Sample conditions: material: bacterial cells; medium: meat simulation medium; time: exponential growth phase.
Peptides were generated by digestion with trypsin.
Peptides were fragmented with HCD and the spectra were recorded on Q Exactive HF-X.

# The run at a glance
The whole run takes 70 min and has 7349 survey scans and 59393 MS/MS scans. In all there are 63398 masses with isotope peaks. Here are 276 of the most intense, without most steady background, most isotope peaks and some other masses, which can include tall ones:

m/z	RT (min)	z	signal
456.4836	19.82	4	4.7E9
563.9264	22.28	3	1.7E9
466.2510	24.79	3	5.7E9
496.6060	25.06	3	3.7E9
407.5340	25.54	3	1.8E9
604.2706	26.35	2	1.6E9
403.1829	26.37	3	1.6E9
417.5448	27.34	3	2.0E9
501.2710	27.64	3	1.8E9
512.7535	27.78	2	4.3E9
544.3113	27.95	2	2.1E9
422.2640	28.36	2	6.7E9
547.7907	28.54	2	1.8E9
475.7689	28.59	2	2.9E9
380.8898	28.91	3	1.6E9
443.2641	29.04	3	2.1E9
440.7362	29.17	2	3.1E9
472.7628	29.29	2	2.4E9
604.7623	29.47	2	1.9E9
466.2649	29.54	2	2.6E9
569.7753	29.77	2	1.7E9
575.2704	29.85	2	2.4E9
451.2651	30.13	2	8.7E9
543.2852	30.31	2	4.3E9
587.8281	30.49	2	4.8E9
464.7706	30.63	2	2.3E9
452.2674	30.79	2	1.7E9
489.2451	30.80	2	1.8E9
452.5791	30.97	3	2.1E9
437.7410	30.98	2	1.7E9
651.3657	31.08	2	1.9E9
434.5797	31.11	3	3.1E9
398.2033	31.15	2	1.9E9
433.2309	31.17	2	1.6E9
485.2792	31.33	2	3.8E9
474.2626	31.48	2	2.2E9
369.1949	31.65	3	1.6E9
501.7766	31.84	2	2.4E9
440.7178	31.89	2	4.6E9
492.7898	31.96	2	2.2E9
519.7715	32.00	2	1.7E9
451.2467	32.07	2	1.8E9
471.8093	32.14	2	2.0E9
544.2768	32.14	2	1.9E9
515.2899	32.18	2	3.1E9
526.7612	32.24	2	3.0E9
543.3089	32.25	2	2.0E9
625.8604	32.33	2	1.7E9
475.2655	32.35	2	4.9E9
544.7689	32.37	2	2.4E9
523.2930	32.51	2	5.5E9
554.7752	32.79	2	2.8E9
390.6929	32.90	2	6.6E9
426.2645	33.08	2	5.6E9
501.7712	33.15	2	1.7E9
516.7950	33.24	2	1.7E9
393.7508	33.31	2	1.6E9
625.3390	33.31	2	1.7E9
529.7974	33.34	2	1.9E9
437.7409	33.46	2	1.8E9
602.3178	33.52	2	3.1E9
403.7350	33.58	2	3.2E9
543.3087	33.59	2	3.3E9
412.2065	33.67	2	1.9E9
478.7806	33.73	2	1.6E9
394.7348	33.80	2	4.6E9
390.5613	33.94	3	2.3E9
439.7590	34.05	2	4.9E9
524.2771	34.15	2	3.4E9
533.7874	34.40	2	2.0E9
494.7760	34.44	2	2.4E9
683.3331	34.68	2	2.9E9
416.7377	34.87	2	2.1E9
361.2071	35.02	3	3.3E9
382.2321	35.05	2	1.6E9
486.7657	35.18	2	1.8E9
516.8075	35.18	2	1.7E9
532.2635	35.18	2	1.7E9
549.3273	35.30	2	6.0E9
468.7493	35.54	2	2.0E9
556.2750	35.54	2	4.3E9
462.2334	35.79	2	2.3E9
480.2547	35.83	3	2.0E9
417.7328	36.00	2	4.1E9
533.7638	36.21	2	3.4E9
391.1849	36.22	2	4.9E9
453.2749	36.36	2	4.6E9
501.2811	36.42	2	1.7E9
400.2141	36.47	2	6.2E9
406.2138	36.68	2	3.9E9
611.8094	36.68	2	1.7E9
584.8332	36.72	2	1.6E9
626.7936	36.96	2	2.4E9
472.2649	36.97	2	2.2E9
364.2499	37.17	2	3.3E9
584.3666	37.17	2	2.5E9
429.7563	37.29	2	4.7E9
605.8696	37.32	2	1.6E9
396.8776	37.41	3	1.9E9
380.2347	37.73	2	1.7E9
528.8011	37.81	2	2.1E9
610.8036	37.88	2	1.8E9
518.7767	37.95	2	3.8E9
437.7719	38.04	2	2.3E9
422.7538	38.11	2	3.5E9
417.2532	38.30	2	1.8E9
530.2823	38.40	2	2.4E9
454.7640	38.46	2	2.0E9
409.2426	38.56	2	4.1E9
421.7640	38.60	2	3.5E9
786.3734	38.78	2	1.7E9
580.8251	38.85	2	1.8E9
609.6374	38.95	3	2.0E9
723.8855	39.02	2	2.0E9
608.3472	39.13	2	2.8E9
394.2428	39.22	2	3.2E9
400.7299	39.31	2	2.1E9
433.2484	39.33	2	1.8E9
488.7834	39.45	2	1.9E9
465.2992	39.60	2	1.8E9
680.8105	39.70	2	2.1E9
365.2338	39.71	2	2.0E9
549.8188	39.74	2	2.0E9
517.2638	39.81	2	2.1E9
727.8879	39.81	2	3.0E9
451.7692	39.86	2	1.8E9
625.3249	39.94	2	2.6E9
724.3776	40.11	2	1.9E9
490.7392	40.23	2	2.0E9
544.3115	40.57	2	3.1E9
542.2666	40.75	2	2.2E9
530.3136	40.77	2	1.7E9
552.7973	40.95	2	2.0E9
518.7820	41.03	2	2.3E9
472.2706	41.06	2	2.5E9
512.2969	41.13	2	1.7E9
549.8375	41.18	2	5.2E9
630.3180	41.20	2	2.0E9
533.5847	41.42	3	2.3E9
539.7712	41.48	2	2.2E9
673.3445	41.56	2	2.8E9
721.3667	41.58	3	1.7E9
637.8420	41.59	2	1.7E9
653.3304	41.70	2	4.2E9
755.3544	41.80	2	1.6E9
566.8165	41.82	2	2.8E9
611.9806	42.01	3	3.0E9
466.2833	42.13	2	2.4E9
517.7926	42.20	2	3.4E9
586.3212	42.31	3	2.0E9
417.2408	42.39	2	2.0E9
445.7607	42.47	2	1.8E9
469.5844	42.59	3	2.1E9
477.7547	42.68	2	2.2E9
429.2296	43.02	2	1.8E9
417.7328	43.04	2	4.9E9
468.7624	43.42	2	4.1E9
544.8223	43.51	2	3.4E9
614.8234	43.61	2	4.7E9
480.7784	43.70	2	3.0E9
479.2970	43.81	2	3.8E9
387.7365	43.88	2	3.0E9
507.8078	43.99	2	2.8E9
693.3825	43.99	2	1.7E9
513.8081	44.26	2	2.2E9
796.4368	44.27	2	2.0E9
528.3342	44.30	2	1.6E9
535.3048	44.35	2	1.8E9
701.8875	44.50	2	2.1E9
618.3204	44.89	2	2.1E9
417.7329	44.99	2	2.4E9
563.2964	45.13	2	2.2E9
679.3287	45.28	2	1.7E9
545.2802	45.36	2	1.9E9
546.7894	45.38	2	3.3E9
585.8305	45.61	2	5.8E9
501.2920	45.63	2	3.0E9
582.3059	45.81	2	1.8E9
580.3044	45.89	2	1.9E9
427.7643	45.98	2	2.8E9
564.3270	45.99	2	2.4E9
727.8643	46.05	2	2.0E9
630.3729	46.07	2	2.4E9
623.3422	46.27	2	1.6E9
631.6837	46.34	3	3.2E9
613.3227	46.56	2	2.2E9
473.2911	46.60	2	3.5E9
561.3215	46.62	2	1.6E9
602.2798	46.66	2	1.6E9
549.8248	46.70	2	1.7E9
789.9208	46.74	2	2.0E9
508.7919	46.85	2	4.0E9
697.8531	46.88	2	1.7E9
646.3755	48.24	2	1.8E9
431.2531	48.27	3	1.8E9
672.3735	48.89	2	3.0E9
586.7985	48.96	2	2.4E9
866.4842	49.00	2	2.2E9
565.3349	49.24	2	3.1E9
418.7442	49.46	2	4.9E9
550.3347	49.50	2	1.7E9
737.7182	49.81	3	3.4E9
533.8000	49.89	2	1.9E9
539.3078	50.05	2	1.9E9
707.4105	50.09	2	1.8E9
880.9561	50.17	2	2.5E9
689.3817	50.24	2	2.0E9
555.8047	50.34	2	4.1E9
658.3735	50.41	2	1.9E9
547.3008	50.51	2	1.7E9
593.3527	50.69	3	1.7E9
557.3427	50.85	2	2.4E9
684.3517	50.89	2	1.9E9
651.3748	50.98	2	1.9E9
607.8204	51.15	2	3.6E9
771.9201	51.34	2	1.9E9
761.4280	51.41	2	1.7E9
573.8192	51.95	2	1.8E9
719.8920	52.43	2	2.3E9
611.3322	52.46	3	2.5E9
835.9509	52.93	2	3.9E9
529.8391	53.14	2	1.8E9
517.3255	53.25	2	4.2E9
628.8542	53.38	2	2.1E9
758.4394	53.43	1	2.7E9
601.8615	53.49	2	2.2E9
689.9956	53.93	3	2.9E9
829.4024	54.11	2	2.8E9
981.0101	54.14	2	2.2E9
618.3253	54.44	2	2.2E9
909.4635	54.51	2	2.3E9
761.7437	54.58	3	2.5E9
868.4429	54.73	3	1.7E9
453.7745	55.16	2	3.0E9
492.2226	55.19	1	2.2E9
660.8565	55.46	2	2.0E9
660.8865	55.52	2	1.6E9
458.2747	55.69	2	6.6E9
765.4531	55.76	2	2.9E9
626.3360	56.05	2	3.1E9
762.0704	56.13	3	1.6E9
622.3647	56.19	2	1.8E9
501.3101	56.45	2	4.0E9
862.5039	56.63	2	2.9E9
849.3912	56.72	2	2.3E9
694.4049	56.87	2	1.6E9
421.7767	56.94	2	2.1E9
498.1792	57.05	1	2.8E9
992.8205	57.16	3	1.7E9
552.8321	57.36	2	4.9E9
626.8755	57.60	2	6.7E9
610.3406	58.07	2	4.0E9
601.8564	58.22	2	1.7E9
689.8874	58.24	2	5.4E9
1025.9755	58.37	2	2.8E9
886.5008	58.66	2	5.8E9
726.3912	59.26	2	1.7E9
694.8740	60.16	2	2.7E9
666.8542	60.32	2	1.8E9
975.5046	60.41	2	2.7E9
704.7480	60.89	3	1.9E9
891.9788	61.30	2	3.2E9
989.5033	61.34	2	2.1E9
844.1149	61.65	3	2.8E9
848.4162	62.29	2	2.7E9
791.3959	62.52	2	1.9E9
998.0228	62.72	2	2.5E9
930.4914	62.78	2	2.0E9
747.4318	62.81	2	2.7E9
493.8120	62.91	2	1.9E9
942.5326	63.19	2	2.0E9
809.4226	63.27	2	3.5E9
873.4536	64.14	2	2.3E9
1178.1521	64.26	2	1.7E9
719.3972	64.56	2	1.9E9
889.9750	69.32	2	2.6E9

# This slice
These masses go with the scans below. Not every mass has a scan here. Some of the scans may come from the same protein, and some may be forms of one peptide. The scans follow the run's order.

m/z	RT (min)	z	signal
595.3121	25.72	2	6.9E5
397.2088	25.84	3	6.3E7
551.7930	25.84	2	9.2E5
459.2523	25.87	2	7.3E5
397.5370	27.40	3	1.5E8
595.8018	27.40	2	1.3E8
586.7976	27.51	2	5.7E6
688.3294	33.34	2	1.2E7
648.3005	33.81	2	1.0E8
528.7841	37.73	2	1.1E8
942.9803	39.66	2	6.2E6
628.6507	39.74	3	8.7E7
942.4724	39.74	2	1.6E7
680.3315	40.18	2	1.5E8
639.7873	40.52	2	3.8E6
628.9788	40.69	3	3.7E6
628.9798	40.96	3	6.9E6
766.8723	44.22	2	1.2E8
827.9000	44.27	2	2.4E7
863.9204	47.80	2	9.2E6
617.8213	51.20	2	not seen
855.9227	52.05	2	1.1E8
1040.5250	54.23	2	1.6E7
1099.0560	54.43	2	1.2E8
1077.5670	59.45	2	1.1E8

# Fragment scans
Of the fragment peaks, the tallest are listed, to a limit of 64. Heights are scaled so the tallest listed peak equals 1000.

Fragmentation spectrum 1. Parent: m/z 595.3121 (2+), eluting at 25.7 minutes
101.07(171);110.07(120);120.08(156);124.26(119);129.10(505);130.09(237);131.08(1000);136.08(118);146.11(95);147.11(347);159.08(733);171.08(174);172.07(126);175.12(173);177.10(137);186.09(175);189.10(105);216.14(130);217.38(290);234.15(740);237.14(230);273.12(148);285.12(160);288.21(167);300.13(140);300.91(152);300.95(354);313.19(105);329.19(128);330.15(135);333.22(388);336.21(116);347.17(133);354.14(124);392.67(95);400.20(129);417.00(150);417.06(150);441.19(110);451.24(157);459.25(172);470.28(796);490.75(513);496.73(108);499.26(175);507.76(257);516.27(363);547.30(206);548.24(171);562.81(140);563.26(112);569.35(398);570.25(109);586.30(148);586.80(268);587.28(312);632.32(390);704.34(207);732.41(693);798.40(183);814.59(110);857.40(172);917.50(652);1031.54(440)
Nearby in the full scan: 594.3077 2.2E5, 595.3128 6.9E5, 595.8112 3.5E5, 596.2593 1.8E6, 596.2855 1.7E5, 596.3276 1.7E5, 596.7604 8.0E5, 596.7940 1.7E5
Peptide: SANGQYVHVSK
Chance of being right: 0.99
Ion assignments: 147.11: y1 +K | 234.15: y2 +S | 333.22: y3 +V | 470.28: y4 +H | 569.35: y5 +V | 732.41: y6 +Y | 917.50: y8 +GQ | 459.25: y8^2 | 1031.54: y9 +N | 516.27: y9^2 | 159.08: b2 +SA | 273.12: b3 +N | 330.15: b4 +G | 857.40: b8 | 129.10: y1-H2O | 130.09: y1-NH3 | 216.14: y2-H2O | 507.76: y9-NH3^2 | 131.08: a2 | 586.30: precursor-H2O^2 | 586.80: precursor-NH3^2 | 172.07: internal NG | 186.09: internal AN | 237.14: internal VH | 300.13: internal NGQ | 336.21: internal VHV | 400.20: internal YVH | 101.07: immonium Q | 110.07: immonium H | 136.08: immonium Y

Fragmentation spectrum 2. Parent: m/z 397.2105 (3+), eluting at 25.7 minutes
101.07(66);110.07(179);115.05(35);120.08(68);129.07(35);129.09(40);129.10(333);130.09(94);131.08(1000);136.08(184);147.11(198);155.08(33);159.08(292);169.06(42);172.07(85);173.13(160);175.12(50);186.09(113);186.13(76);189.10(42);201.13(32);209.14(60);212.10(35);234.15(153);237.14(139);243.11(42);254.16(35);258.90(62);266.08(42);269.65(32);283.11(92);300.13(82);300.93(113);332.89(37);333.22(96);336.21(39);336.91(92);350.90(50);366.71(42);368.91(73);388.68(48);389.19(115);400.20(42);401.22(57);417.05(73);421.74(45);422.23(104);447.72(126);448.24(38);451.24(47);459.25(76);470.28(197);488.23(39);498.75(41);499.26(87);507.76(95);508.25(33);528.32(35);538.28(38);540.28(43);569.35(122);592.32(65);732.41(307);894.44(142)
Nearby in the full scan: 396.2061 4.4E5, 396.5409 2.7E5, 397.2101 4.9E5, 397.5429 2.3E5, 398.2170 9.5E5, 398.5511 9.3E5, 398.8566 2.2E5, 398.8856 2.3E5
Same neutral mass as scan 1, at another charge and at about the same time. Recurring here: that scan's b2, y1, y2, y3, y4, y5, y6 and y8^2.
Peptide: SANGQYVHVSK
Chance of being right: 0.99
Ion assignments: 147.11: y1 +K | 234.15: y2 +S | 333.22: y3 +V | 470.28: y4 +H | 569.35: y5 +V | 732.41: y6 +Y | 366.71: y6^2 | 459.25: y8^2 +GQ | 159.08: b2 +SA | 129.10: y1-H2O | 130.09: y1-NH3 | 421.74: y7-H2O^2 | 422.23: y7-NH3^2 | 507.76: y9-NH3^2 | 131.08: a2 | 172.07: internal NG | 186.09: internal AN | 209.14: internal VH-CO | 237.14: internal VH | 243.11: internal ANG | 300.13: internal NGQ | 336.21: internal VHV | 400.20: internal YVH | 101.07: immonium Q | 110.07: immonium H | 136.08: immonium Y

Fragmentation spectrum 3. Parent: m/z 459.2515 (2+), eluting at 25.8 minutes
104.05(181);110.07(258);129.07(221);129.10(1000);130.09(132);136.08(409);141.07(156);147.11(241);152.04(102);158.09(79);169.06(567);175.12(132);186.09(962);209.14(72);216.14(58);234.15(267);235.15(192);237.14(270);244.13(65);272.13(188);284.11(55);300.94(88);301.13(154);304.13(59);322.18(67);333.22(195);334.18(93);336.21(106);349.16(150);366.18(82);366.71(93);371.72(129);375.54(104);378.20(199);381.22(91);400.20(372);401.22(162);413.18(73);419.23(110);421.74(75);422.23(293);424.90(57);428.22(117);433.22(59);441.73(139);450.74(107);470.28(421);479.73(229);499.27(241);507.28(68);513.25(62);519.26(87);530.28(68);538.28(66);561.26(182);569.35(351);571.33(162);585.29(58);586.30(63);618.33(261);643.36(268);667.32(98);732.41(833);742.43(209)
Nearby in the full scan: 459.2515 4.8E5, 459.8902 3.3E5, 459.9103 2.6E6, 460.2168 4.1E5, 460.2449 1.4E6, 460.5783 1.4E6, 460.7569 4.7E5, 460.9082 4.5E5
Against scan 1, this peptide measures about 272.12 Da lighter. Shared peaks include scan 1's y1, y2, y3, y4, y5 and y6. Moved by the same mass: scan 1's b8 to 585.29 (b5 here).
Peptide: GQYVHVSK
Chance of being right: 0.99
Ion assignments: 147.11: y1 +K | 234.15: y2 +S | 333.22: y3 +V | 470.28: y4 +H | 569.35: y5 +V | 732.41: y6 +Y | 366.71: y6^2 | 186.09: b2 +GQ | 349.16: b3 +Y | 585.29: b5 +VH | 129.10: y1-H2O | 130.09: y1-NH3 | 216.14: y2-H2O | 421.74: y7-H2O^2 | 422.23: y7-NH3^2 | 169.06: b2-NH3 | 158.09: a2 | 450.74: precursor-NH3^2 | 209.14: internal VH-CO | 237.14: internal VH | 336.21: internal VHV | 400.20: internal YVH | 499.27: internal YVHV | 110.07: immonium H | 136.08: immonium Y

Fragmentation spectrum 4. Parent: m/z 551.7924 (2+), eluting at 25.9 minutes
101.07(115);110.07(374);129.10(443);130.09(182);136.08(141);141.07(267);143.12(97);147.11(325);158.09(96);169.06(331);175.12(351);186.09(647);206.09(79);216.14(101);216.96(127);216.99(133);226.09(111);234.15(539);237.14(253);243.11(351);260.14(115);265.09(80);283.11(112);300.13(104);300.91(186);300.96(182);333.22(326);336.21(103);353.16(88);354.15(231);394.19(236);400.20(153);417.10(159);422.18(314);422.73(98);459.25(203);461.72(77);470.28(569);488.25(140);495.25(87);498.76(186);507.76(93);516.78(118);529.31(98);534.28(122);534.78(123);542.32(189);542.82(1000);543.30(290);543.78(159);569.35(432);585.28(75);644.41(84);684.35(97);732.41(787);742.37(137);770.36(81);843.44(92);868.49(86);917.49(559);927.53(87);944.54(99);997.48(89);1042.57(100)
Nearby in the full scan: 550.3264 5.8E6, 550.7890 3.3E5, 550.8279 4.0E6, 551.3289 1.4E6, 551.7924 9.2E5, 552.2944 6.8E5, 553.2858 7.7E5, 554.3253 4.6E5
Compared with scan 1, the neutral mass is about 87.04 Da lighter. Shared peaks include scan 1's y1, y2, y3, y4, y5, y6, y8 and y8^2. Moved by the same mass: scan 1's b4 to 243.11 (b3 here), b8 to 770.36 (b7 here).
Peptide: ANGQYVHVSK
Chance of being right: 0.99
Ion assignments: 147.11: y1 +K | 234.15: y2 +S | 333.22: y3 +V | 470.28: y4 +H | 569.35: y5 +V | 732.41: y6 +Y | 917.49: y8 +GQ | 459.25: y8^2 | 186.09: b2 +AN | 243.11: b3 +G | 770.36: b7 | 129.10: y1-H2O | 130.09: y1-NH3 | 216.14: y2-H2O | 843.44: y7-NH3 | 507.76: y9-NH3^2 | 169.06: b2-NH3 | 226.09: b3-NH3 | 353.16: b4-H2O | 354.15: b4-NH3 | 158.09: a2 | 742.37: a7 | 237.14: internal VH | 300.13: internal NGQ | 336.21: internal VHV | 400.20: internal YVH | 101.07: immonium Q | 110.07: immonium H | 136.08: immonium Y

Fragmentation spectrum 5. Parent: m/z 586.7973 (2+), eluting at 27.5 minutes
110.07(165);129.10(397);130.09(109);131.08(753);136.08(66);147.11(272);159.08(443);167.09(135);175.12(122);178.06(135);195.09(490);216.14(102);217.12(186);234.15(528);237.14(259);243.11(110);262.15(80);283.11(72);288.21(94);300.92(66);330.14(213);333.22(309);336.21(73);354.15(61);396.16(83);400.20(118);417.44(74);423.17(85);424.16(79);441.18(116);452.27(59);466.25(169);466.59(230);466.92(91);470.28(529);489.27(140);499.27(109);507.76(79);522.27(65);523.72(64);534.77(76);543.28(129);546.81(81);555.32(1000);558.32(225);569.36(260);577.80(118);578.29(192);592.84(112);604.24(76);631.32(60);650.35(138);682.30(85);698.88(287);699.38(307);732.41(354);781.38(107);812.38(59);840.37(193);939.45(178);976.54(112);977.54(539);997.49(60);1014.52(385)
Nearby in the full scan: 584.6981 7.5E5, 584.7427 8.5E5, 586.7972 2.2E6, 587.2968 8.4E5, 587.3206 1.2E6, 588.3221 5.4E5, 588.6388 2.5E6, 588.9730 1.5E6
Relative to scan 1, the neutral mass is about 17.03 Da lighter. Recurring here: that scan's b2, b4, y1, y2, y3, y4 and y6. Shifted by that mass, divided by the ion's charge: scan 1's b8 to 840.37, y9 to 1014.52, y9^2 to 507.76.
Peptide: SANGQ[Ammonia-loss]YVHVSK
Chance of being right: 0.60
Close rivals: SAN[Ammonia-loss]GQYVHVSK (0.15)
The peaks do not settle the modification site.
Ion assignments for the first candidate: 147.11: y1 +K | 234.15: y2 +S | 333.22: y3 +V | 470.28: y4 +H | 732.41: y6 +YV | 1014.52: y9 +NGQ[Ammonia-loss] | 507.76: y9^2 | 543.28: y10^2 +A | 159.08: b2 +SA | 330.14: b4 +NG | 441.18: b5 +Q[Ammonia-loss] | 604.24: b6 +Y | 840.37: b8 +VH | 939.45: b9 +V | 129.10: y1-H2O | 130.09: y1-NH3 | 216.14: y2-H2O | 217.12: y2-NH3 | 452.27: y4-H2O | 997.49: y9-NH3 | 534.77: y10-NH3^2 | 423.17: b5-H2O | 131.08: a2 | 812.38: a8 | 237.14: internal VH | 243.11: internal ANG | 283.11: internal NGQ[Ammonia-loss] | 336.21: internal VHV | 354.15: internal ANGQ[Ammonia-loss] | 400.20: internal YVH | 499.27: internal YVHV | 110.07: immonium H | 136.08: immonium Y

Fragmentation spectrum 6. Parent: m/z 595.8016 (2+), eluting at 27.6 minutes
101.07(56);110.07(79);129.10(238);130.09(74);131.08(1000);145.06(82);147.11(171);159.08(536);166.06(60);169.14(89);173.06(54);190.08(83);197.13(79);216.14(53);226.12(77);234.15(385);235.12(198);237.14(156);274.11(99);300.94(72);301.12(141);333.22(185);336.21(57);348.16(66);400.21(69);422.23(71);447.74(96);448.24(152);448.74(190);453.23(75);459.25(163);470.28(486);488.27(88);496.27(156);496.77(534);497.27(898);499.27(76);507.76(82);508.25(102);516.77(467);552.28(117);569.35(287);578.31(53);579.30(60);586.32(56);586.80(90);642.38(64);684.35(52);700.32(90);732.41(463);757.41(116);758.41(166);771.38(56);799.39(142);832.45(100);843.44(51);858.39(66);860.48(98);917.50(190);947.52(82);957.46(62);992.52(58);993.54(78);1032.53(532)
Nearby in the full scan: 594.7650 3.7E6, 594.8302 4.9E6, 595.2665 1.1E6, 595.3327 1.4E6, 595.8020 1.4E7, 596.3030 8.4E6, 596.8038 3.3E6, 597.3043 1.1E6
Against scan 2, the neutral mass is about 0.98 Da heavier. Recurring here: that scan's b2, y1, y2, y3, y4, y5, y6 and y8^2.
Peptide: SAN[Deamidated]GQYVHVSK
Chance of being right: 0.99
Ion assignments: 147.11: y1 +K | 234.15: y2 +S | 333.22: y3 +V | 470.28: y4 +H | 569.35: y5 +V | 732.41: y6 +Y | 860.48: y7 +Q | 917.50: y8 +G | 459.25: y8^2 | 1032.53: y9 +N[Deamidated] | 516.77: y9^2 | 552.28: y10^2 +A | 159.08: b2 +SA | 274.11: b3 +N[Deamidated] | 858.39: b8 | 957.46: b9 +V | 129.10: y1-H2O | 130.09: y1-NH3 | 216.14: y2-H2O | 843.44: y7-NH3 | 422.23: y7-NH3^2 | 507.76: y9-H2O^2 | 508.25: y9-NH3^2 | 131.08: a2 | 586.80: precursor-H2O^2 | 145.06: internal N[Deamidated]G-CO | 173.06: internal N[Deamidated]G | 237.14: internal VH | 301.12: internal N[Deamidated]GQ | 336.21: internal VHV | 400.21: internal YVH | 499.27: internal YVHV | 101.07: immonium Q | 110.07: immonium H

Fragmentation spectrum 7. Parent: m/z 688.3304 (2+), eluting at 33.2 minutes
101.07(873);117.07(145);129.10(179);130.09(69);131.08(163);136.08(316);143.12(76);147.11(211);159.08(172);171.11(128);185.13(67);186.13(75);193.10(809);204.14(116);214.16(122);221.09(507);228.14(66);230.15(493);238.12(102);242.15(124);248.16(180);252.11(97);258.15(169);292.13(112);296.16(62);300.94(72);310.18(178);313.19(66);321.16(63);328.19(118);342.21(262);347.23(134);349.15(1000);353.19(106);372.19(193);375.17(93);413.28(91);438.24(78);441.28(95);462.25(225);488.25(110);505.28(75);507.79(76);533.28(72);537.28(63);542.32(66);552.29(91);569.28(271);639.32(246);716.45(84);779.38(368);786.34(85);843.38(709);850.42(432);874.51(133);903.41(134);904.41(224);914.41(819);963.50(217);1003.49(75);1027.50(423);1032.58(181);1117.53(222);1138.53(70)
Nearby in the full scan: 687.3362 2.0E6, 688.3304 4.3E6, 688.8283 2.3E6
Peptide: GYQLAGM[Oxidation]SNQYK
Chance of being right: 0.99
Ion assignments: 147.11: y1 +K | 310.18: y2 +Y | 438.24: y3 +Q | 552.29: y4 +N | 639.32: y5 +S | 843.38: y7 +GM[Oxidation] | 914.41: y8 +A | 1027.50: y9 +L | 221.09: b2 +GY | 349.15: b3 +Q | 533.28: b5 +LA | 129.10: y1-H2O | 130.09: y1-NH3 | 779.38: y7-CH4SO | 850.42: y8-CH4SO | 963.50: y9-CH4SO | 1138.53: y10-NH3 | 569.28: y10-H2O^2 | 193.10: a2 | 321.16: a3 | 505.28: a5 | 185.13: internal LA | 214.16: internal QL-CO | 242.15: internal QL | 292.13: internal YQ | 313.19: internal QLA | 101.07: immonium Q | 136.08: immonium Y

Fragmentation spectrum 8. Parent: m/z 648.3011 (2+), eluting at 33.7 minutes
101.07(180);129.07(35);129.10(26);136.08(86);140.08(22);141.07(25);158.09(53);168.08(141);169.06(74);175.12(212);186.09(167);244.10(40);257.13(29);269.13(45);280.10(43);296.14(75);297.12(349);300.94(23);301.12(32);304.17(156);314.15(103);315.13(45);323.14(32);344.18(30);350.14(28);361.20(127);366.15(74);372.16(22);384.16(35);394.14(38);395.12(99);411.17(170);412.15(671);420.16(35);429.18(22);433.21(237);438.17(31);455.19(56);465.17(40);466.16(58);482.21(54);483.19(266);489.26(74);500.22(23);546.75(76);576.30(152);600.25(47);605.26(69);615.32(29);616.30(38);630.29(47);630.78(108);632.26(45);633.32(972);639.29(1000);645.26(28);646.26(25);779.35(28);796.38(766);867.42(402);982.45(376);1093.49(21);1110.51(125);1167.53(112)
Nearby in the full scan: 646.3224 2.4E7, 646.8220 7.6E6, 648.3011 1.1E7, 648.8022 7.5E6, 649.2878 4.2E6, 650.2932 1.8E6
Peptide: QGQDAYGSQWR
Chance of being right: 0.99
Ion assignments: 175.12: y1 +R | 361.20: y2 +W | 489.26: y3 +Q | 576.30: y4 +S | 633.32: y5 +G | 796.38: y6 +Y | 867.42: y7 +A | 982.45: y8 +D | 1110.51: y9 +Q | 1167.53: y10 +G | 186.09: b2 +QG | 314.15: b3 +Q | 429.18: b4 +D | 500.22: b5 +A | 344.18: y2-NH3 | 616.30: y5-NH3 | 779.35: y6-NH3 | 1093.49: y9-NH3 | 546.75: y9-H2O^2 | 168.08: b2-H2O | 169.06: b2-NH3 | 296.14: b3-H2O | 297.12: b3-NH3 | 411.17: b4-H2O | 412.15: b4-NH3 | 482.21: b5-H2O | 483.19: b5-NH3 | 646.26: b6-NH3 | 101.07: a1 | 158.09: a2 | 639.29: precursor-H2O^2 | 244.10: internal QD | 301.12: internal GQD | 315.13: internal QDA | 350.14: internal DAY | 372.16: internal GQDA | 136.08: immonium Y

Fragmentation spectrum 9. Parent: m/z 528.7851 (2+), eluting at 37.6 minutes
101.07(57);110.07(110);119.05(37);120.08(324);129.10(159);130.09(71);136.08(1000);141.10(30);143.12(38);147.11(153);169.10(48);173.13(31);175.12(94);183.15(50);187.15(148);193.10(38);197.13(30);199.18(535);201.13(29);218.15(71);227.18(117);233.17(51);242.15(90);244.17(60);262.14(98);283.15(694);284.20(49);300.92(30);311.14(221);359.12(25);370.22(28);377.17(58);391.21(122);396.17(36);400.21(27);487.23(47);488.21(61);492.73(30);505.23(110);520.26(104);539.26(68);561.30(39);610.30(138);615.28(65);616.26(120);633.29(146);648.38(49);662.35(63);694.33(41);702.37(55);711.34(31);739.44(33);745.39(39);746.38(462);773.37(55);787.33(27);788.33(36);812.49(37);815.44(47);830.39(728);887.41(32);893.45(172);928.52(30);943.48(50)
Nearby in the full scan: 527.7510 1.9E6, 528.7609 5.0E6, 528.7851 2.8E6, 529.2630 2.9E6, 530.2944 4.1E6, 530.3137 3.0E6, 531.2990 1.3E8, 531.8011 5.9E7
Peptide: LIGYASNYR
Chance of being right: 0.99
Ion assignments: 175.12: y1 +R | 539.26: y4 +SNY | 610.30: y5 +A | 773.37: y6 +Y | 830.39: y7 +G | 943.48: y8 +I | 227.18: b2 +LI | 284.20: b3 +G | 199.18: a2 | 136.08: immonium Y

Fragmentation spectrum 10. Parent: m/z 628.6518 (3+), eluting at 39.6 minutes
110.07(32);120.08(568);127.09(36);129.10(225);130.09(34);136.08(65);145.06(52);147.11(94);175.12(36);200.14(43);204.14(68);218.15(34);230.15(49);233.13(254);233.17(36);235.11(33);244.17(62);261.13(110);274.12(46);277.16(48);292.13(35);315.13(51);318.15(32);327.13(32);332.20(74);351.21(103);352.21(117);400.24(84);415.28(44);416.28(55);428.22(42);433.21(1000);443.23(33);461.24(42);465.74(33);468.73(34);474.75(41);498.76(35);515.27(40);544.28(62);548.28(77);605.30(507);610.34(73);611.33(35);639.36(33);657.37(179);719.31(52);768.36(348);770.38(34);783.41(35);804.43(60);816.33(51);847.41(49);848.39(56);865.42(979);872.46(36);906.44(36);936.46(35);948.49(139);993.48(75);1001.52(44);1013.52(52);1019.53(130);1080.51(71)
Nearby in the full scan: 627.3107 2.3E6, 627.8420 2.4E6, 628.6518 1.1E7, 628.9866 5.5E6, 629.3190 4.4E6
Peptide: TKQDALFSGAPYGSENAK
Chance of being right: 0.99
Ion assignments: 147.11: y1 +K | 218.15: y2 +A | 332.20: y3 +N | 461.24: y4 +E | 548.28: y5 +S | 605.30: y6 +G | 768.36: y7 +Y | 865.42: y8 +P | 433.21: y8^2 | 936.46: y9 +A | 468.73: y9^2 | 993.48: y10 +G | 1080.51: y11 +S | 230.15: b2 +TK | 544.28: b5 +QDA | 657.37: b6 +L | 804.43: b7 +F | 948.49: b9 +SG | 474.75: b9^2 | 1019.53: b10 +A | 129.10: y1-H2O | 130.09: y1-NH3 | 200.14: y2-H2O | 443.23: y4-H2O | 847.41: y8-H2O | 848.39: y8-NH3 | 639.36: b6-H2O | 465.74: b9-H2O^2 | 1001.52: b10-H2O | 145.06: internal SG | 233.13: internal PY-CO | 235.11: internal FS | 261.13: internal PY | 274.12: internal FSG-H2O | 292.13: internal FSG | 315.13: internal QDA | 318.15: internal PYG | 428.22: internal QDAL | 120.08: immonium F | 136.08: immonium Y

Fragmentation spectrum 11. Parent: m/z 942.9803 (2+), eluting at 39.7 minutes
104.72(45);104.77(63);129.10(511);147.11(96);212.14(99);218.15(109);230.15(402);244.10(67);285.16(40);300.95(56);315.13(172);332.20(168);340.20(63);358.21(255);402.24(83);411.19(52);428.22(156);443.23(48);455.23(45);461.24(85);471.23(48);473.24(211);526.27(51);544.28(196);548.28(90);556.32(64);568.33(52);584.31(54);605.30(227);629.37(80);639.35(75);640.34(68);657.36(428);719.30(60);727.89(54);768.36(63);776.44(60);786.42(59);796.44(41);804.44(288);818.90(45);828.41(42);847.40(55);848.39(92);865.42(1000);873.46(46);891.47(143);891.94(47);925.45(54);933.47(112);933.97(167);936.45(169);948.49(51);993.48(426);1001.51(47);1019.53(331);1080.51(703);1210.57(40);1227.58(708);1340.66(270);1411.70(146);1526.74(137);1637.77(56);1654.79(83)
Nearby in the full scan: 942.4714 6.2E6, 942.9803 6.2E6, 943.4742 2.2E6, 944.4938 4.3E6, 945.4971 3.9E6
Peptide: TKQDALFSGAPYGSENAK with an M+1 precursor
Chance of being right: 0.99
Ion assignments: 147.11: y1 +K | 218.15: y2 +A | 332.20: y3 +N | 461.24: y4 +E | 548.28: y5 +S | 605.30: y6 +G | 768.36: y7 +Y | 865.42: y8 +P | 936.45: y9 +A | 993.48: y10 +G | 1080.51: y11 +S | 1227.58: y12 +F | 1340.66: y13 +L | 1411.70: y14 +A | 1526.74: y15 +D | 1654.79: y16 +Q | 230.15: b2 +TK | 358.21: b3 +Q | 473.24: b4 +D | 544.28: b5 +A | 657.36: b6 +L | 804.44: b7 +F | 891.47: b8 +S | 948.49: b9 +G | 1019.53: b10 +A | 129.10: y1-H2O | 443.23: y4-H2O | 847.40: y8-H2O | 848.39: y8-NH3 | 1637.77: y16-NH3 | 818.90: y16-H2O^2 | 212.14: b2-H2O | 340.20: b3-H2O | 455.23: b4-H2O | 526.27: b5-H2O | 639.35: b6-H2O | 786.42: b7-H2O | 873.46: b8-H2O | 1001.51: b10-H2O | 629.37: a6 | 776.44: a7 | 933.47: precursor-H2O^2 | 933.97: precursor-NH3^2 | 244.10: internal QD | 315.13: internal QDA | 428.22: internal QDAL

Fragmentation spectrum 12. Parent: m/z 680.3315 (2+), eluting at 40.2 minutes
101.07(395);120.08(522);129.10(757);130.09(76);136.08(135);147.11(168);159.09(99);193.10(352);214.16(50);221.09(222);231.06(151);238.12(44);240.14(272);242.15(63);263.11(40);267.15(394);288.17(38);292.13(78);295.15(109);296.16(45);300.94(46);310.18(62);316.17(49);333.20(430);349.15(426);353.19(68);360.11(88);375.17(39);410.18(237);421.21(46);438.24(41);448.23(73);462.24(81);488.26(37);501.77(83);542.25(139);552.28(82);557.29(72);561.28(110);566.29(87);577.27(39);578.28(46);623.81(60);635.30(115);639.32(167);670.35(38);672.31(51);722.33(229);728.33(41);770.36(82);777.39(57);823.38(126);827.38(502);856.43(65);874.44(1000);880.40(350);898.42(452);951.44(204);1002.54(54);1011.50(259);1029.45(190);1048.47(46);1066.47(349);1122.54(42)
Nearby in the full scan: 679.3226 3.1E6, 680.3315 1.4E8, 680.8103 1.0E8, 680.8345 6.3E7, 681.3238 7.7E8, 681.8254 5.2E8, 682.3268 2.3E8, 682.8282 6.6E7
Compared with scan 7, this peptide measures about 16.00 Da lighter. Shared peaks include that scan's b2, b3, y1, y2, y3, y4 and y5. Moved by the same mass: scan 7's y7 to 827.38, y8 to 898.42, y9 to 1011.50.
Peptide: GYQLAGMSNQYK
Chance of being right: 0.99
Ion assignments: 147.11: y1 +K | 310.18: y2 +Y | 438.24: y3 +Q | 552.28: y4 +N | 639.32: y5 +S | 770.36: y6 +M | 827.38: y7 +G | 898.42: y8 +A | 1011.50: y9 +L | 221.09: b2 +GY | 349.15: b3 +Q | 462.24: b4 +L | 129.10: y1-H2O | 130.09: y1-NH3 | 421.21: y3-NH3 | 880.40: y8-H2O | 1122.54: y10-NH3 | 561.28: y10-H2O^2 | 193.10: a2 | 242.15: internal LAG | 101.07: immonium Q | 136.08: immonium Y
Probably co-isolated: DDEKPSLEDWK, charge 2, m/z 681.32; its peaks: 231.06: b2 | 333.20: y2 | 360.11: b3 | 448.23: y3 | 577.27: y4 | 777.39: y6 | 874.44: y7 | 1002.54: y8 | 1029.45: b9

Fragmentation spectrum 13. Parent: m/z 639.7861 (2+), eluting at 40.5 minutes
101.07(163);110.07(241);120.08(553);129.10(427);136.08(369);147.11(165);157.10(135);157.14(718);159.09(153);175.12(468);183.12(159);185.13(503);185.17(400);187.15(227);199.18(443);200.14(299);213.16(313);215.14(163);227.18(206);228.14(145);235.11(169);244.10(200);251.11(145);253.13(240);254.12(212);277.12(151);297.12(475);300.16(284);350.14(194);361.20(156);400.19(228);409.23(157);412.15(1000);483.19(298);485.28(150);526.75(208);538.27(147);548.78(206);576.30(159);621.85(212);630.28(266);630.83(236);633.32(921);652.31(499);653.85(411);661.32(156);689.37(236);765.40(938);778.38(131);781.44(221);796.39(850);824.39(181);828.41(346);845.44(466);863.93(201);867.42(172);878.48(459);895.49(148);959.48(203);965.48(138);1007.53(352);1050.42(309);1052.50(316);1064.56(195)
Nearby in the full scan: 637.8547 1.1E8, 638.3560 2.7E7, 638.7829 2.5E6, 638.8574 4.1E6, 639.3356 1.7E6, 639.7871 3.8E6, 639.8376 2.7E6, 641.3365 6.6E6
Against scan 8, this peptide measures about 17.03 Da lighter. Shared peaks include scan 8's y1, y2, y4, y5, y6 and y7. Shifted by that mass: that scan's b3 to 297.12, b4 to 412.15, b5 to 483.19.
Peptide: [Gln->pyro-Glu]-QGQDAYGSQWR
Chance of being right: 0.99
Ion assignments: 175.12: y1 +R | 361.20: y2 +W | 576.30: y4 +SQ | 633.32: y5 +G | 796.39: y6 +Y | 867.42: y7 +A | 297.12: b3 +[Gln->pyro-Glu]-QGQ | 412.15: b4 +D | 483.19: b5 +A | 350.14: internal DAY | 101.07: immonium Q | 136.08: immonium Y | 159.09: immonium W

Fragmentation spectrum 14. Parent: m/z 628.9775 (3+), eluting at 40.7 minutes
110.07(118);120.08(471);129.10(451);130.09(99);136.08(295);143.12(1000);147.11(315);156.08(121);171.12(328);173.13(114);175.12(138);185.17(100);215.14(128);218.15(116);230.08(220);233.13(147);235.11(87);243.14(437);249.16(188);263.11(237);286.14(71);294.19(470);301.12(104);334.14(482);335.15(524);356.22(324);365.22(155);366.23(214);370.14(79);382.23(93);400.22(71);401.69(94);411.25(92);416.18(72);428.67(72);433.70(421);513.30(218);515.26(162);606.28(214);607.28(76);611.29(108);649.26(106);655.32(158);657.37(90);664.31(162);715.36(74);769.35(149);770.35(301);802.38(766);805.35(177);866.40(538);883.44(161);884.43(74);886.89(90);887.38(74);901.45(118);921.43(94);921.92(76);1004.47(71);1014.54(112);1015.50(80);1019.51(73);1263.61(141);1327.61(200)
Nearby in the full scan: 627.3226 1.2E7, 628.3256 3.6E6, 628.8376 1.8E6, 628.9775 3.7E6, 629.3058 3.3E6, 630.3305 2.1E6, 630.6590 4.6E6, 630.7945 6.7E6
Compared with scan 10, this peptide measures about 0.98 Da heavier. Recurring here: that scan's b6, y1 and y2. Shifted by that mass, divided by the ion's charge: scan 10's y6 to 606.28, y7 to 769.35, y8 to 866.40, y8^2 to 433.70.
Peptide: TKQDALFSGAPYGSEN[Deamidated]AK
Chance of being right: 0.85
Ion assignments: 147.11: y1 +K | 218.15: y2 +A | 606.28: y6 | 769.35: y7 +Y | 866.40: y8 +P | 433.70: y8^2 | 657.37: b6 | 129.10: y1-H2O | 130.09: y1-NH3 | 883.44: y17-H2O^2 | 649.26: internal PYGSEN[Deamidated] | 120.08: immonium F | 136.08: immonium Y

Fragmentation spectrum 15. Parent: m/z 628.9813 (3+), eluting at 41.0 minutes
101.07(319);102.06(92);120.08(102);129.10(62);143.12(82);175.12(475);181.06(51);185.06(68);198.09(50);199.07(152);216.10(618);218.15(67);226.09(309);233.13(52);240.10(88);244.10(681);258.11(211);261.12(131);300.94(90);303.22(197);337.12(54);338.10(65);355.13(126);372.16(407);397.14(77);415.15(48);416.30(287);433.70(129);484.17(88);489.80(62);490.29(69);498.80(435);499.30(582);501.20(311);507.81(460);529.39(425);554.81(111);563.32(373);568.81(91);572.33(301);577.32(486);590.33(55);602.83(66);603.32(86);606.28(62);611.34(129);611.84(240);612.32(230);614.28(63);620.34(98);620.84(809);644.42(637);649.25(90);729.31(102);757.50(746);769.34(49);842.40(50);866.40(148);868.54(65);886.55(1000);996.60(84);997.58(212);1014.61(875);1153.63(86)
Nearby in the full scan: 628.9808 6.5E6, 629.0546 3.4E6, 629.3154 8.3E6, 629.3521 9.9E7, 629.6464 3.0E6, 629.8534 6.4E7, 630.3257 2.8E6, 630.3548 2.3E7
Peptide: TKQDALFSGAPYGSEN[Deamidated]AK
Chance of being right: 0.30
Ion assignments: 218.15: y2 +AK | 606.28: y6 | 769.34: y7 +Y | 866.40: y8 +P | 433.70: y8^2 | 129.10: y1-H2O | 101.07: immonium Q | 102.06: immonium E | 120.08: immonium F

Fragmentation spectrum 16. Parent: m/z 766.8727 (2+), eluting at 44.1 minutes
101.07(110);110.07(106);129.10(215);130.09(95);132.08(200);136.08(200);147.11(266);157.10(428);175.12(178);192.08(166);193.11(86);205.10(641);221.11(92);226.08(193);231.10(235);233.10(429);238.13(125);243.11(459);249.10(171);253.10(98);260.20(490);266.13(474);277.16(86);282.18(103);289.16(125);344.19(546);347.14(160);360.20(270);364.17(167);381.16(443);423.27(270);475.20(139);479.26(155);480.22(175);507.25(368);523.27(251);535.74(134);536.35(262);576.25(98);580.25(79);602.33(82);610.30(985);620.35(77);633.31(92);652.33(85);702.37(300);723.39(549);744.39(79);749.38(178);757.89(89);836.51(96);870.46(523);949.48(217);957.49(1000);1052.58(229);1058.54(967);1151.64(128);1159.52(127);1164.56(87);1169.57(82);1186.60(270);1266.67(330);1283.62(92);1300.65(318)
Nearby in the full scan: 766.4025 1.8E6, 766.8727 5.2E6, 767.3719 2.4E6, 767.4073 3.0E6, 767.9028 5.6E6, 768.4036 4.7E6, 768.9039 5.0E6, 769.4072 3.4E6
Peptide: TMNQTSFISYANR
Chance of being right: 0.99
Ion assignments: 175.12: y1 +R | 289.16: y2 +N | 360.20: y3 +A | 523.27: y4 +Y | 610.30: y5 +S | 723.39: y6 +I | 870.46: y7 +F | 957.49: y8 +S | 1058.54: y9 +T | 1186.60: y10 +Q | 1300.65: y11 +N | 233.10: b2 +TM | 347.14: b3 +N | 475.20: b4 +Q | 576.25: b5 +T | 1169.57: y10-NH3 | 1283.62: y11-NH3 | 205.10: a2 | 243.11: internal NQ | 101.07: immonium Q | 136.08: immonium Y

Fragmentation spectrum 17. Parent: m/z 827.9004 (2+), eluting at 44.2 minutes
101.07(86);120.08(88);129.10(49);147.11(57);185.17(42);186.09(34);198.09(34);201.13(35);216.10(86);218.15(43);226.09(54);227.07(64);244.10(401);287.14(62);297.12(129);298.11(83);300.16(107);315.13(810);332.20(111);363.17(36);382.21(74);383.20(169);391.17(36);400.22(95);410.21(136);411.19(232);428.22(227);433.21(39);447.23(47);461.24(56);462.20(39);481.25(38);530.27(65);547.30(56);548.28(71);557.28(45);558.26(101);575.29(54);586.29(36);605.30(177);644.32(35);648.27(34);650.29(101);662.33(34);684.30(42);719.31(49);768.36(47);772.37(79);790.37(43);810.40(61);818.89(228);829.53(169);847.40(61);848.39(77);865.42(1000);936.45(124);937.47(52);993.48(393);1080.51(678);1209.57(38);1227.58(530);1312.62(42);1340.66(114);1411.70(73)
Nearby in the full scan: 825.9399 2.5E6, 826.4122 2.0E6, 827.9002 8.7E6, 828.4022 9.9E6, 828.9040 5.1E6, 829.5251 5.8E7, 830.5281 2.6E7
Against scan 10, this peptide measures about 229.15 Da lighter. The peaks in common include scan 10's y5, y6, y7, y8, y8^2, y9, y10 and y11. Moved by the same mass: that scan's b5 to 315.13 (b3 here), b6 to 428.22 (b4 here), b7 to 575.29 (b5 here).
Peptide: QDALFSGAPYGSENAK
Chance of being right: 0.99
Ion assignments: 147.11: y1 +K | 218.15: y2 +A | 332.20: y3 +N | 461.24: y4 +E | 548.28: y5 +S | 605.30: y6 +G | 768.36: y7 +Y | 865.42: y8 +P | 433.21: y8^2 | 936.45: y9 +A | 993.48: y10 +G | 1080.51: y11 +S | 1227.58: y12 +F | 1340.66: y13 +L | 1411.70: y14 +A | 244.10: b2 +QD | 315.13: b3 +A | 428.22: b4 +L | 575.29: b5 +F | 662.33: b6 +S | 129.10: y1-H2O | 201.13: y2-NH3 | 847.40: y8-H2O | 848.39: y8-NH3 | 1209.57: y12-H2O | 226.09: b2-H2O | 227.07: b2-NH3 | 297.12: b3-H2O | 298.11: b3-NH3 | 410.21: b4-H2O | 411.19: b4-NH3 | 557.28: b5-H2O | 558.26: b5-NH3 | 772.37: b8-H2O | 101.07: a1 | 216.10: a2 | 287.14: a3 | 400.22: a4 | 547.30: a5 | 818.89: precursor-H2O^2 | 186.09: internal NA | 300.16: internal DAL | 363.17: internal FSGA | 447.23: internal DALF | 648.27: internal PYGSEN | 120.08: immonium F

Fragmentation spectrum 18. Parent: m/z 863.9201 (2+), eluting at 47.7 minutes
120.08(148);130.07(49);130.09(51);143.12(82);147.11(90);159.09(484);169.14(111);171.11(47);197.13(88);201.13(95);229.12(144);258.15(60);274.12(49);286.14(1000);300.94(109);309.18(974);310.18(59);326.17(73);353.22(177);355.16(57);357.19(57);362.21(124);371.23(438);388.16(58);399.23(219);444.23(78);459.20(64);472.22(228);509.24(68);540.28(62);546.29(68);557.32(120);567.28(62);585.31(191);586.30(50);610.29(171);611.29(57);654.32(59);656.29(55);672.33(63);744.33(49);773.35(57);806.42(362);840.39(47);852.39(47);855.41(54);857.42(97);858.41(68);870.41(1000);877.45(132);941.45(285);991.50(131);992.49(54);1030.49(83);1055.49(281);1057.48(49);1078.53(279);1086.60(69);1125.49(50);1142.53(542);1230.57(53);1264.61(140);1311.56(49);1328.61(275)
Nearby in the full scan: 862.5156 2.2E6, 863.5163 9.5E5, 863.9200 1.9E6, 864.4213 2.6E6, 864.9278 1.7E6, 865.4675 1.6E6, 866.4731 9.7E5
Peptide: IDGLWSNAPYTM[Oxidation]SGAK
Chance of being right: 0.99
Ion assignments: 147.11: y1 +K | 362.21: y4 +SGA | 610.29: y6 +TM[Oxidation] | 870.41: y8 +PY | 941.45: y9 +A | 1055.49: y10 +N | 1142.53: y11 +S | 1328.61: y12 +W | 229.12: b2 +ID | 286.14: b3 +G | 399.23: b4 +L | 585.31: b5 +W | 857.42: b8 +SNA | 130.09: y1-NH3 | 806.42: y8-CH4SO | 877.45: y9-CH4SO | 991.50: y10-CH4SO | 1078.53: y11-CH4SO | 1264.61: y12-CH4SO | 201.13: a2 | 258.15: a3 | 371.23: a4 | 557.32: a5 | 855.41: precursor-NH3^2 | 143.12: internal GL-CO | 171.11: internal GL | 388.16: internal WSN | 444.23: internal GLWS | 472.22: internal DGLW | 159.09: immonium W

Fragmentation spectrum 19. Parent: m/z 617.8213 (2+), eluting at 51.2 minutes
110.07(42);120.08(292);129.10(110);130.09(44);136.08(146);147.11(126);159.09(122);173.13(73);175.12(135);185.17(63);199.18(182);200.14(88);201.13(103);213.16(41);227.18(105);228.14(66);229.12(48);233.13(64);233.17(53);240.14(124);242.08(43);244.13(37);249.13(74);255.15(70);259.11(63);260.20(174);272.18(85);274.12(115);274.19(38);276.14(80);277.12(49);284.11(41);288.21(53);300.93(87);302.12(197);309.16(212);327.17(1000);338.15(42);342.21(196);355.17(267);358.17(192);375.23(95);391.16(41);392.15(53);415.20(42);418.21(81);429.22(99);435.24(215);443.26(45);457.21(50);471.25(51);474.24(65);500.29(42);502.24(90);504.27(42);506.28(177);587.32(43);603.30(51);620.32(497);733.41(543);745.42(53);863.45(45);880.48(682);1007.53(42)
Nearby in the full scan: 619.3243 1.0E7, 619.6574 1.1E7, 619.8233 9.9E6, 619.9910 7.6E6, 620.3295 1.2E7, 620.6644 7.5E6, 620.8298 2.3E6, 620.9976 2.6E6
Peptide: SD[Dehydrated]GLFLNAPYR
Chance of being right: 0.55
Close rivals: S[Dehydrated]DGLFLNAPYR (0.30)
The peaks do not settle the modification site.
Ion assignments for the first candidate: 175.12: y1 +R | 435.24: y3 +PY | 506.28: y4 +A | 620.32: y5 +N | 733.41: y6 +L | 880.48: y7 +F | 242.08: b3 +SD[Dehydrated]G | 355.17: b4 +L | 502.24: b5 +F | 418.21: y3-NH3 | 603.30: y5-NH3 | 863.45: y7-NH3 | 327.17: a4 | 474.24: a5 | 415.20: internal D[Dehydrated]GLF | 120.08: immonium F | 136.08: immonium Y

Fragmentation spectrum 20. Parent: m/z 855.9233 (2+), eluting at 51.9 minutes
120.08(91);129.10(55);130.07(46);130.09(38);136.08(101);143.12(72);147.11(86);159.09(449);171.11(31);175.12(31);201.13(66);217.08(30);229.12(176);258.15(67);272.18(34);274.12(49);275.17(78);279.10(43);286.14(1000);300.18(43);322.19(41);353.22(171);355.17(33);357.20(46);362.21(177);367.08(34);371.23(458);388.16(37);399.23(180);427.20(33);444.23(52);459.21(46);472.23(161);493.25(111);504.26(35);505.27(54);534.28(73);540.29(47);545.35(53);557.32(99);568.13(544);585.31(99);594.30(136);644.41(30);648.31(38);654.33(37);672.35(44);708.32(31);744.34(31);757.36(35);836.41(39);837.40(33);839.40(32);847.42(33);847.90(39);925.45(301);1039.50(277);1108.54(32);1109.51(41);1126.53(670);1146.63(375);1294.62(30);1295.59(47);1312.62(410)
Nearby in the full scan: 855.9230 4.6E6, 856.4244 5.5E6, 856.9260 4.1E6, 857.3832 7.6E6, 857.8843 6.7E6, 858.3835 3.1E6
Compared with scan 18, this peptide measures about 15.99 Da lighter. Recurring here: scan 18's b2, b3, b4, b5, y1 and y4. Moved by the same mass: scan 18's y6 to 594.30, y9 to 925.45, y10 to 1039.50, y11 to 1126.53, y12 to 1312.62.
Peptide: IDGLWSNAPYTMSGAK
Chance of being right: 0.99
Ion assignments: 147.11: y1 +K | 275.17: y3 +GA | 362.21: y4 +S | 493.25: y5 +M | 594.30: y6 +T | 757.36: y7 +Y | 925.45: y9 +AP | 1039.50: y10 +N | 1126.53: y11 +S | 1312.62: y12 +W | 229.12: b2 +ID | 286.14: b3 +G | 399.23: b4 +L | 585.31: b5 +W | 672.35: b6 +S | 129.10: y1-H2O | 130.09: y1-NH3 | 836.41: y8-H2O | 1109.51: y11-NH3 | 1295.59: y12-NH3 | 654.33: b6-H2O | 201.13: a2 | 258.15: a3 | 371.23: a4 | 557.32: a5 | 847.42: precursor-NH3^2 | 143.12: internal GL-CO | 171.11: internal GL | 272.18: internal LW-CO | 274.12: internal WS | 300.18: internal LW | 357.20: internal GLW | 388.16: internal WSN | 444.23: internal GLWS | 459.21: internal WSNA | 472.23: internal DGLW | 136.08: immonium Y | 159.09: immonium W

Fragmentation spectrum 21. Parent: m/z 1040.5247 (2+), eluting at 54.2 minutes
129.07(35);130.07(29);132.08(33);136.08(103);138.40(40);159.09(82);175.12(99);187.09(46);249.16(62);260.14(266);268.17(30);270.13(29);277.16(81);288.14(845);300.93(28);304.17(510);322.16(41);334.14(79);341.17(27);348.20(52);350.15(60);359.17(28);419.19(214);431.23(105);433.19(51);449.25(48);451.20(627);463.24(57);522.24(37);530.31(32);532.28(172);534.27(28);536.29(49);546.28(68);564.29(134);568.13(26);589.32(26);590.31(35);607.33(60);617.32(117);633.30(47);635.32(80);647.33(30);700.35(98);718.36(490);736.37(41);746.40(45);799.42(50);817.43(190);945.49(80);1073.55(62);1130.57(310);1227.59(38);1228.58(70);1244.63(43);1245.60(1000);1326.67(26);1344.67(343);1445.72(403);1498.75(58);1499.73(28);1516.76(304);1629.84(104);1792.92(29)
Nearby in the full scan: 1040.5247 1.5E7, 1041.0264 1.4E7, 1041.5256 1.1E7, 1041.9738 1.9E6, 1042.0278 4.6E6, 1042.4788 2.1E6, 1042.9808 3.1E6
Peptide: TWYLATVS[Formyl]GQQVWIDER
Chance of being right: 0.90
Ion assignments: 175.12: y1 +R | 304.17: y2 +E | 419.19: y3 +D | 532.28: y4 +I | 718.36: y5 +W | 817.43: y6 +V | 945.49: y7 +Q | 1073.55: y8 +Q | 1130.57: y9 +G | 1245.60: y10 +S[Formyl] | 1344.67: y11 +V | 1445.72: y12 +T | 1516.76: y13 +A | 1629.84: y14 +L | 1792.92: y15 +Y | 288.14: b2 +TW | 451.20: b3 +Y | 564.29: b4 +L | 635.32: b5 +A | 736.37: b6 +T | 700.35: y5-H2O | 799.42: y6-H2O | 1227.59: y10-H2O | 1228.58: y10-NH3 | 1326.67: y11-H2O | 1498.75: y13-H2O | 1499.73: y13-NH3 | 270.13: b2-H2O | 433.19: b3-H2O | 546.28: b4-H2O | 617.32: b5-H2O | 260.14: a2 | 536.29: a4 | 607.33: a5 | 249.16: internal YL-CO | 277.16: internal YL | 322.16: internal WY-CO | 348.20: internal YLA | 350.15: internal WY | 449.25: internal YLAT | 463.24: internal WYL | 136.08: immonium Y | 159.09: immonium W

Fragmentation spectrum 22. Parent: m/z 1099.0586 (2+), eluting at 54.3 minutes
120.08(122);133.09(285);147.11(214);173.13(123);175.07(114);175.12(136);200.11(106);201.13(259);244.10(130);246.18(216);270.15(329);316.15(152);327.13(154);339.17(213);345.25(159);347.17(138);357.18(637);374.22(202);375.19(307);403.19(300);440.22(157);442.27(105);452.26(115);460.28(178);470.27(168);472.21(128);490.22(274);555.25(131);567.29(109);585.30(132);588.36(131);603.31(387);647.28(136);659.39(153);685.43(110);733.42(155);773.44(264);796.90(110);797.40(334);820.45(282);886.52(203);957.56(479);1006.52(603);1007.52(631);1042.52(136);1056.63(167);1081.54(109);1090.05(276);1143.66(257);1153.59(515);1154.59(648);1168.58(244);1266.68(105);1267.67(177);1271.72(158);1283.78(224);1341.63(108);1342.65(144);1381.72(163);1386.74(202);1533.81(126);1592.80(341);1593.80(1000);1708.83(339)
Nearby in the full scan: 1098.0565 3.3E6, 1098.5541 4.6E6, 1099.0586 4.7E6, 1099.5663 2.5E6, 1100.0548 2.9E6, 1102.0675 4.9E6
Peptide: QAFTDTFDQSVALNATIQAR
Chance of being right: 0.99
Ion assignments: 175.12: y1 +R | 374.22: y3 +QA | 659.39: y6 +ATI | 773.44: y7 +N | 886.52: y8 +L | 957.56: y9 +A | 1056.63: y10 +V | 1143.66: y11 +S | 1271.72: y12 +Q | 1386.74: y13 +D | 1533.81: y14 +F | 200.11: b2 +QA | 347.17: b3 +F | 647.28: b6-NH3 | 1090.05: precursor-H2O^2 | 120.08: immonium F

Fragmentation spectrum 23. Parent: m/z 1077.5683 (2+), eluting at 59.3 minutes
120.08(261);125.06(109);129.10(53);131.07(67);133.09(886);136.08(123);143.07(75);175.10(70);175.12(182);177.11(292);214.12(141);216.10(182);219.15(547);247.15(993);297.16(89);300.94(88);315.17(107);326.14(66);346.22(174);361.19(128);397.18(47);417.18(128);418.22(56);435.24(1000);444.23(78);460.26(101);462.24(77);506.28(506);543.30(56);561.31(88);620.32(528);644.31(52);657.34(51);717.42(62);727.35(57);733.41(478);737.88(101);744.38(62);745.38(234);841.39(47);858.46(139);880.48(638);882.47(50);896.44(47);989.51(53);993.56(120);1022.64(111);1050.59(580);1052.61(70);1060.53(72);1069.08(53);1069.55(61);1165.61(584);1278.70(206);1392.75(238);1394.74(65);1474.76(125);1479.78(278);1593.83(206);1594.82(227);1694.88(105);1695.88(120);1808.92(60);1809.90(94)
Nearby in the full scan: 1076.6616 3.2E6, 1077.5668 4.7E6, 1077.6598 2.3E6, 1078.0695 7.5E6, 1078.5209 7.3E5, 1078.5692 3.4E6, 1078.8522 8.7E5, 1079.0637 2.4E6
Peptide: VFVNTNSNLDGLFLNAPYR
Chance of being right: 0.99
Ion assignments: 175.12: y1 +R | 435.24: y3 +PY | 506.28: y4 +A | 620.32: y5 +N | 733.41: y6 +L | 880.48: y7 +F | 993.56: y8 +L | 1050.59: y9 +G | 1165.61: y10 +D | 1278.70: y11 +L | 1392.75: y12 +N | 1479.78: y13 +S | 1593.83: y14 +N | 1694.88: y15 +T | 1808.92: y16 +N | 247.15: b2 +VF | 346.22: b3 +V | 460.26: b4 +N | 561.31: b5 +T | 989.51: b9 | 896.44: y16-NH3^2 | 543.30: b5-H2O | 657.34: b6-H2O | 744.38: b7-H2O | 219.15: a2 | 214.12: internal VN | 216.10: internal NT | 297.16: internal VNT-H2O | 315.17: internal VNT | 361.19: internal FVN | 417.18: internal NTNS | 462.24: internal FVNT | 120.08: immonium F | 136.08: immonium Y | 1594.82: y14 M+1 | 1695.88: y15 M+1

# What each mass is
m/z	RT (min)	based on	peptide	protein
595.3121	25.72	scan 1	SANGQYVHVSK	dextransucrase (A0ABS7V231)
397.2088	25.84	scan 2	SANGQYVHVSK	dextransucrase (A0ABS7V231)
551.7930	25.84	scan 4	ANGQYVHVSK	dextransucrase (A0ABS7V231)
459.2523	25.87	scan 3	GQYVHVSK	dextransucrase (A0ABS7V231)
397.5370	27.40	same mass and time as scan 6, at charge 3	SAN[Deamidated]GQYVHVSK	dextransucrase (A0ABS7V231)
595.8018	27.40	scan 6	SAN[Deamidated]GQYVHVSK	dextransucrase (A0ABS7V231)
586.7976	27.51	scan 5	SANGQ[Ammonia-loss]YVHVSK (uncertain)	dextransucrase (A0ABS7V231), if the peptide is right
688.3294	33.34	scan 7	GYQLAGM[Oxidation]SNQYK	dextransucrase (A0ABS7V231)
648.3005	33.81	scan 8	QGQDAYGSQWR	dextransucrase (A0ABS7V231)
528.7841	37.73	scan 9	LIGYASNYR	dextransucrase (A0ABS7V231)
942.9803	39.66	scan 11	TKQDALFSGAPYGSENAK with an M+1 precursor	dextransucrase (A0ABS7V231)
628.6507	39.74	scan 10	TKQDALFSGAPYGSENAK	dextransucrase (A0ABS7V231)
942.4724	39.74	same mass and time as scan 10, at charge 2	TKQDALFSGAPYGSENAK	dextransucrase (A0ABS7V231)
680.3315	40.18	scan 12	GYQLAGMSNQYK	dextransucrase (A0ABS7V231)
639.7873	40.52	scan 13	[Gln->pyro-Glu]-QGQDAYGSQWR	dextransucrase (A0ABS7V231)
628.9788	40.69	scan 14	TKQDALFSGAPYGSEN[Deamidated]AK	dextransucrase (A0ABS7V231)
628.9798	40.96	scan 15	TKQDALFSGAPYGSEN[Deamidated]AK (only a guess)	dextransucrase (A0ABS7V231), if the peptide is right
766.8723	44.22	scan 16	TMNQTSFISYANR	dextransucrase (A0ABS7V231)
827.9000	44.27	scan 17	QDALFSGAPYGSENAK	dextransucrase (A0ABS7V231)
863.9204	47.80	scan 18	IDGLWSNAPYTM[Oxidation]SGAK	dextransucrase (A0ABS7V231)
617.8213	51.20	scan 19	SD[Dehydrated]GLFLNAPYR (site uncertain)	dextransucrase (A0ABS7V231)
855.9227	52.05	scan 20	IDGLWSNAPYTMSGAK	dextransucrase (A0ABS7V231)
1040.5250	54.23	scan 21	TWYLATVS[Formyl]GQQVWIDER	dextransucrase (A0ABS7V231)
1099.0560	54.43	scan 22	QAFTDTFDQSVALNATIQAR	dextransucrase (A0ABS7V231)
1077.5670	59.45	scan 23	VFVNTNSNLDGLFLNAPYR	dextransucrase (A0ABS7V231)

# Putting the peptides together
- Scans 1, 2, 3, 4, 6, 7, 8, 9, 10, 11, 12, 13, 14, 16, 17, 18, 19, 20, 21, 22 and 23: 14 peptides of dextransucrase (KIJ07_01180, A0ABS7V231). These scans cover residues 1402-1414, 1428-1439, 1485-1503, 1572-1582, 1605-1615, 1651-1666, 1673-1683, 1708-1727, 1771-1787 and 1807-1833 of its 1870 residues. Scans 5 and 15 may belong here too.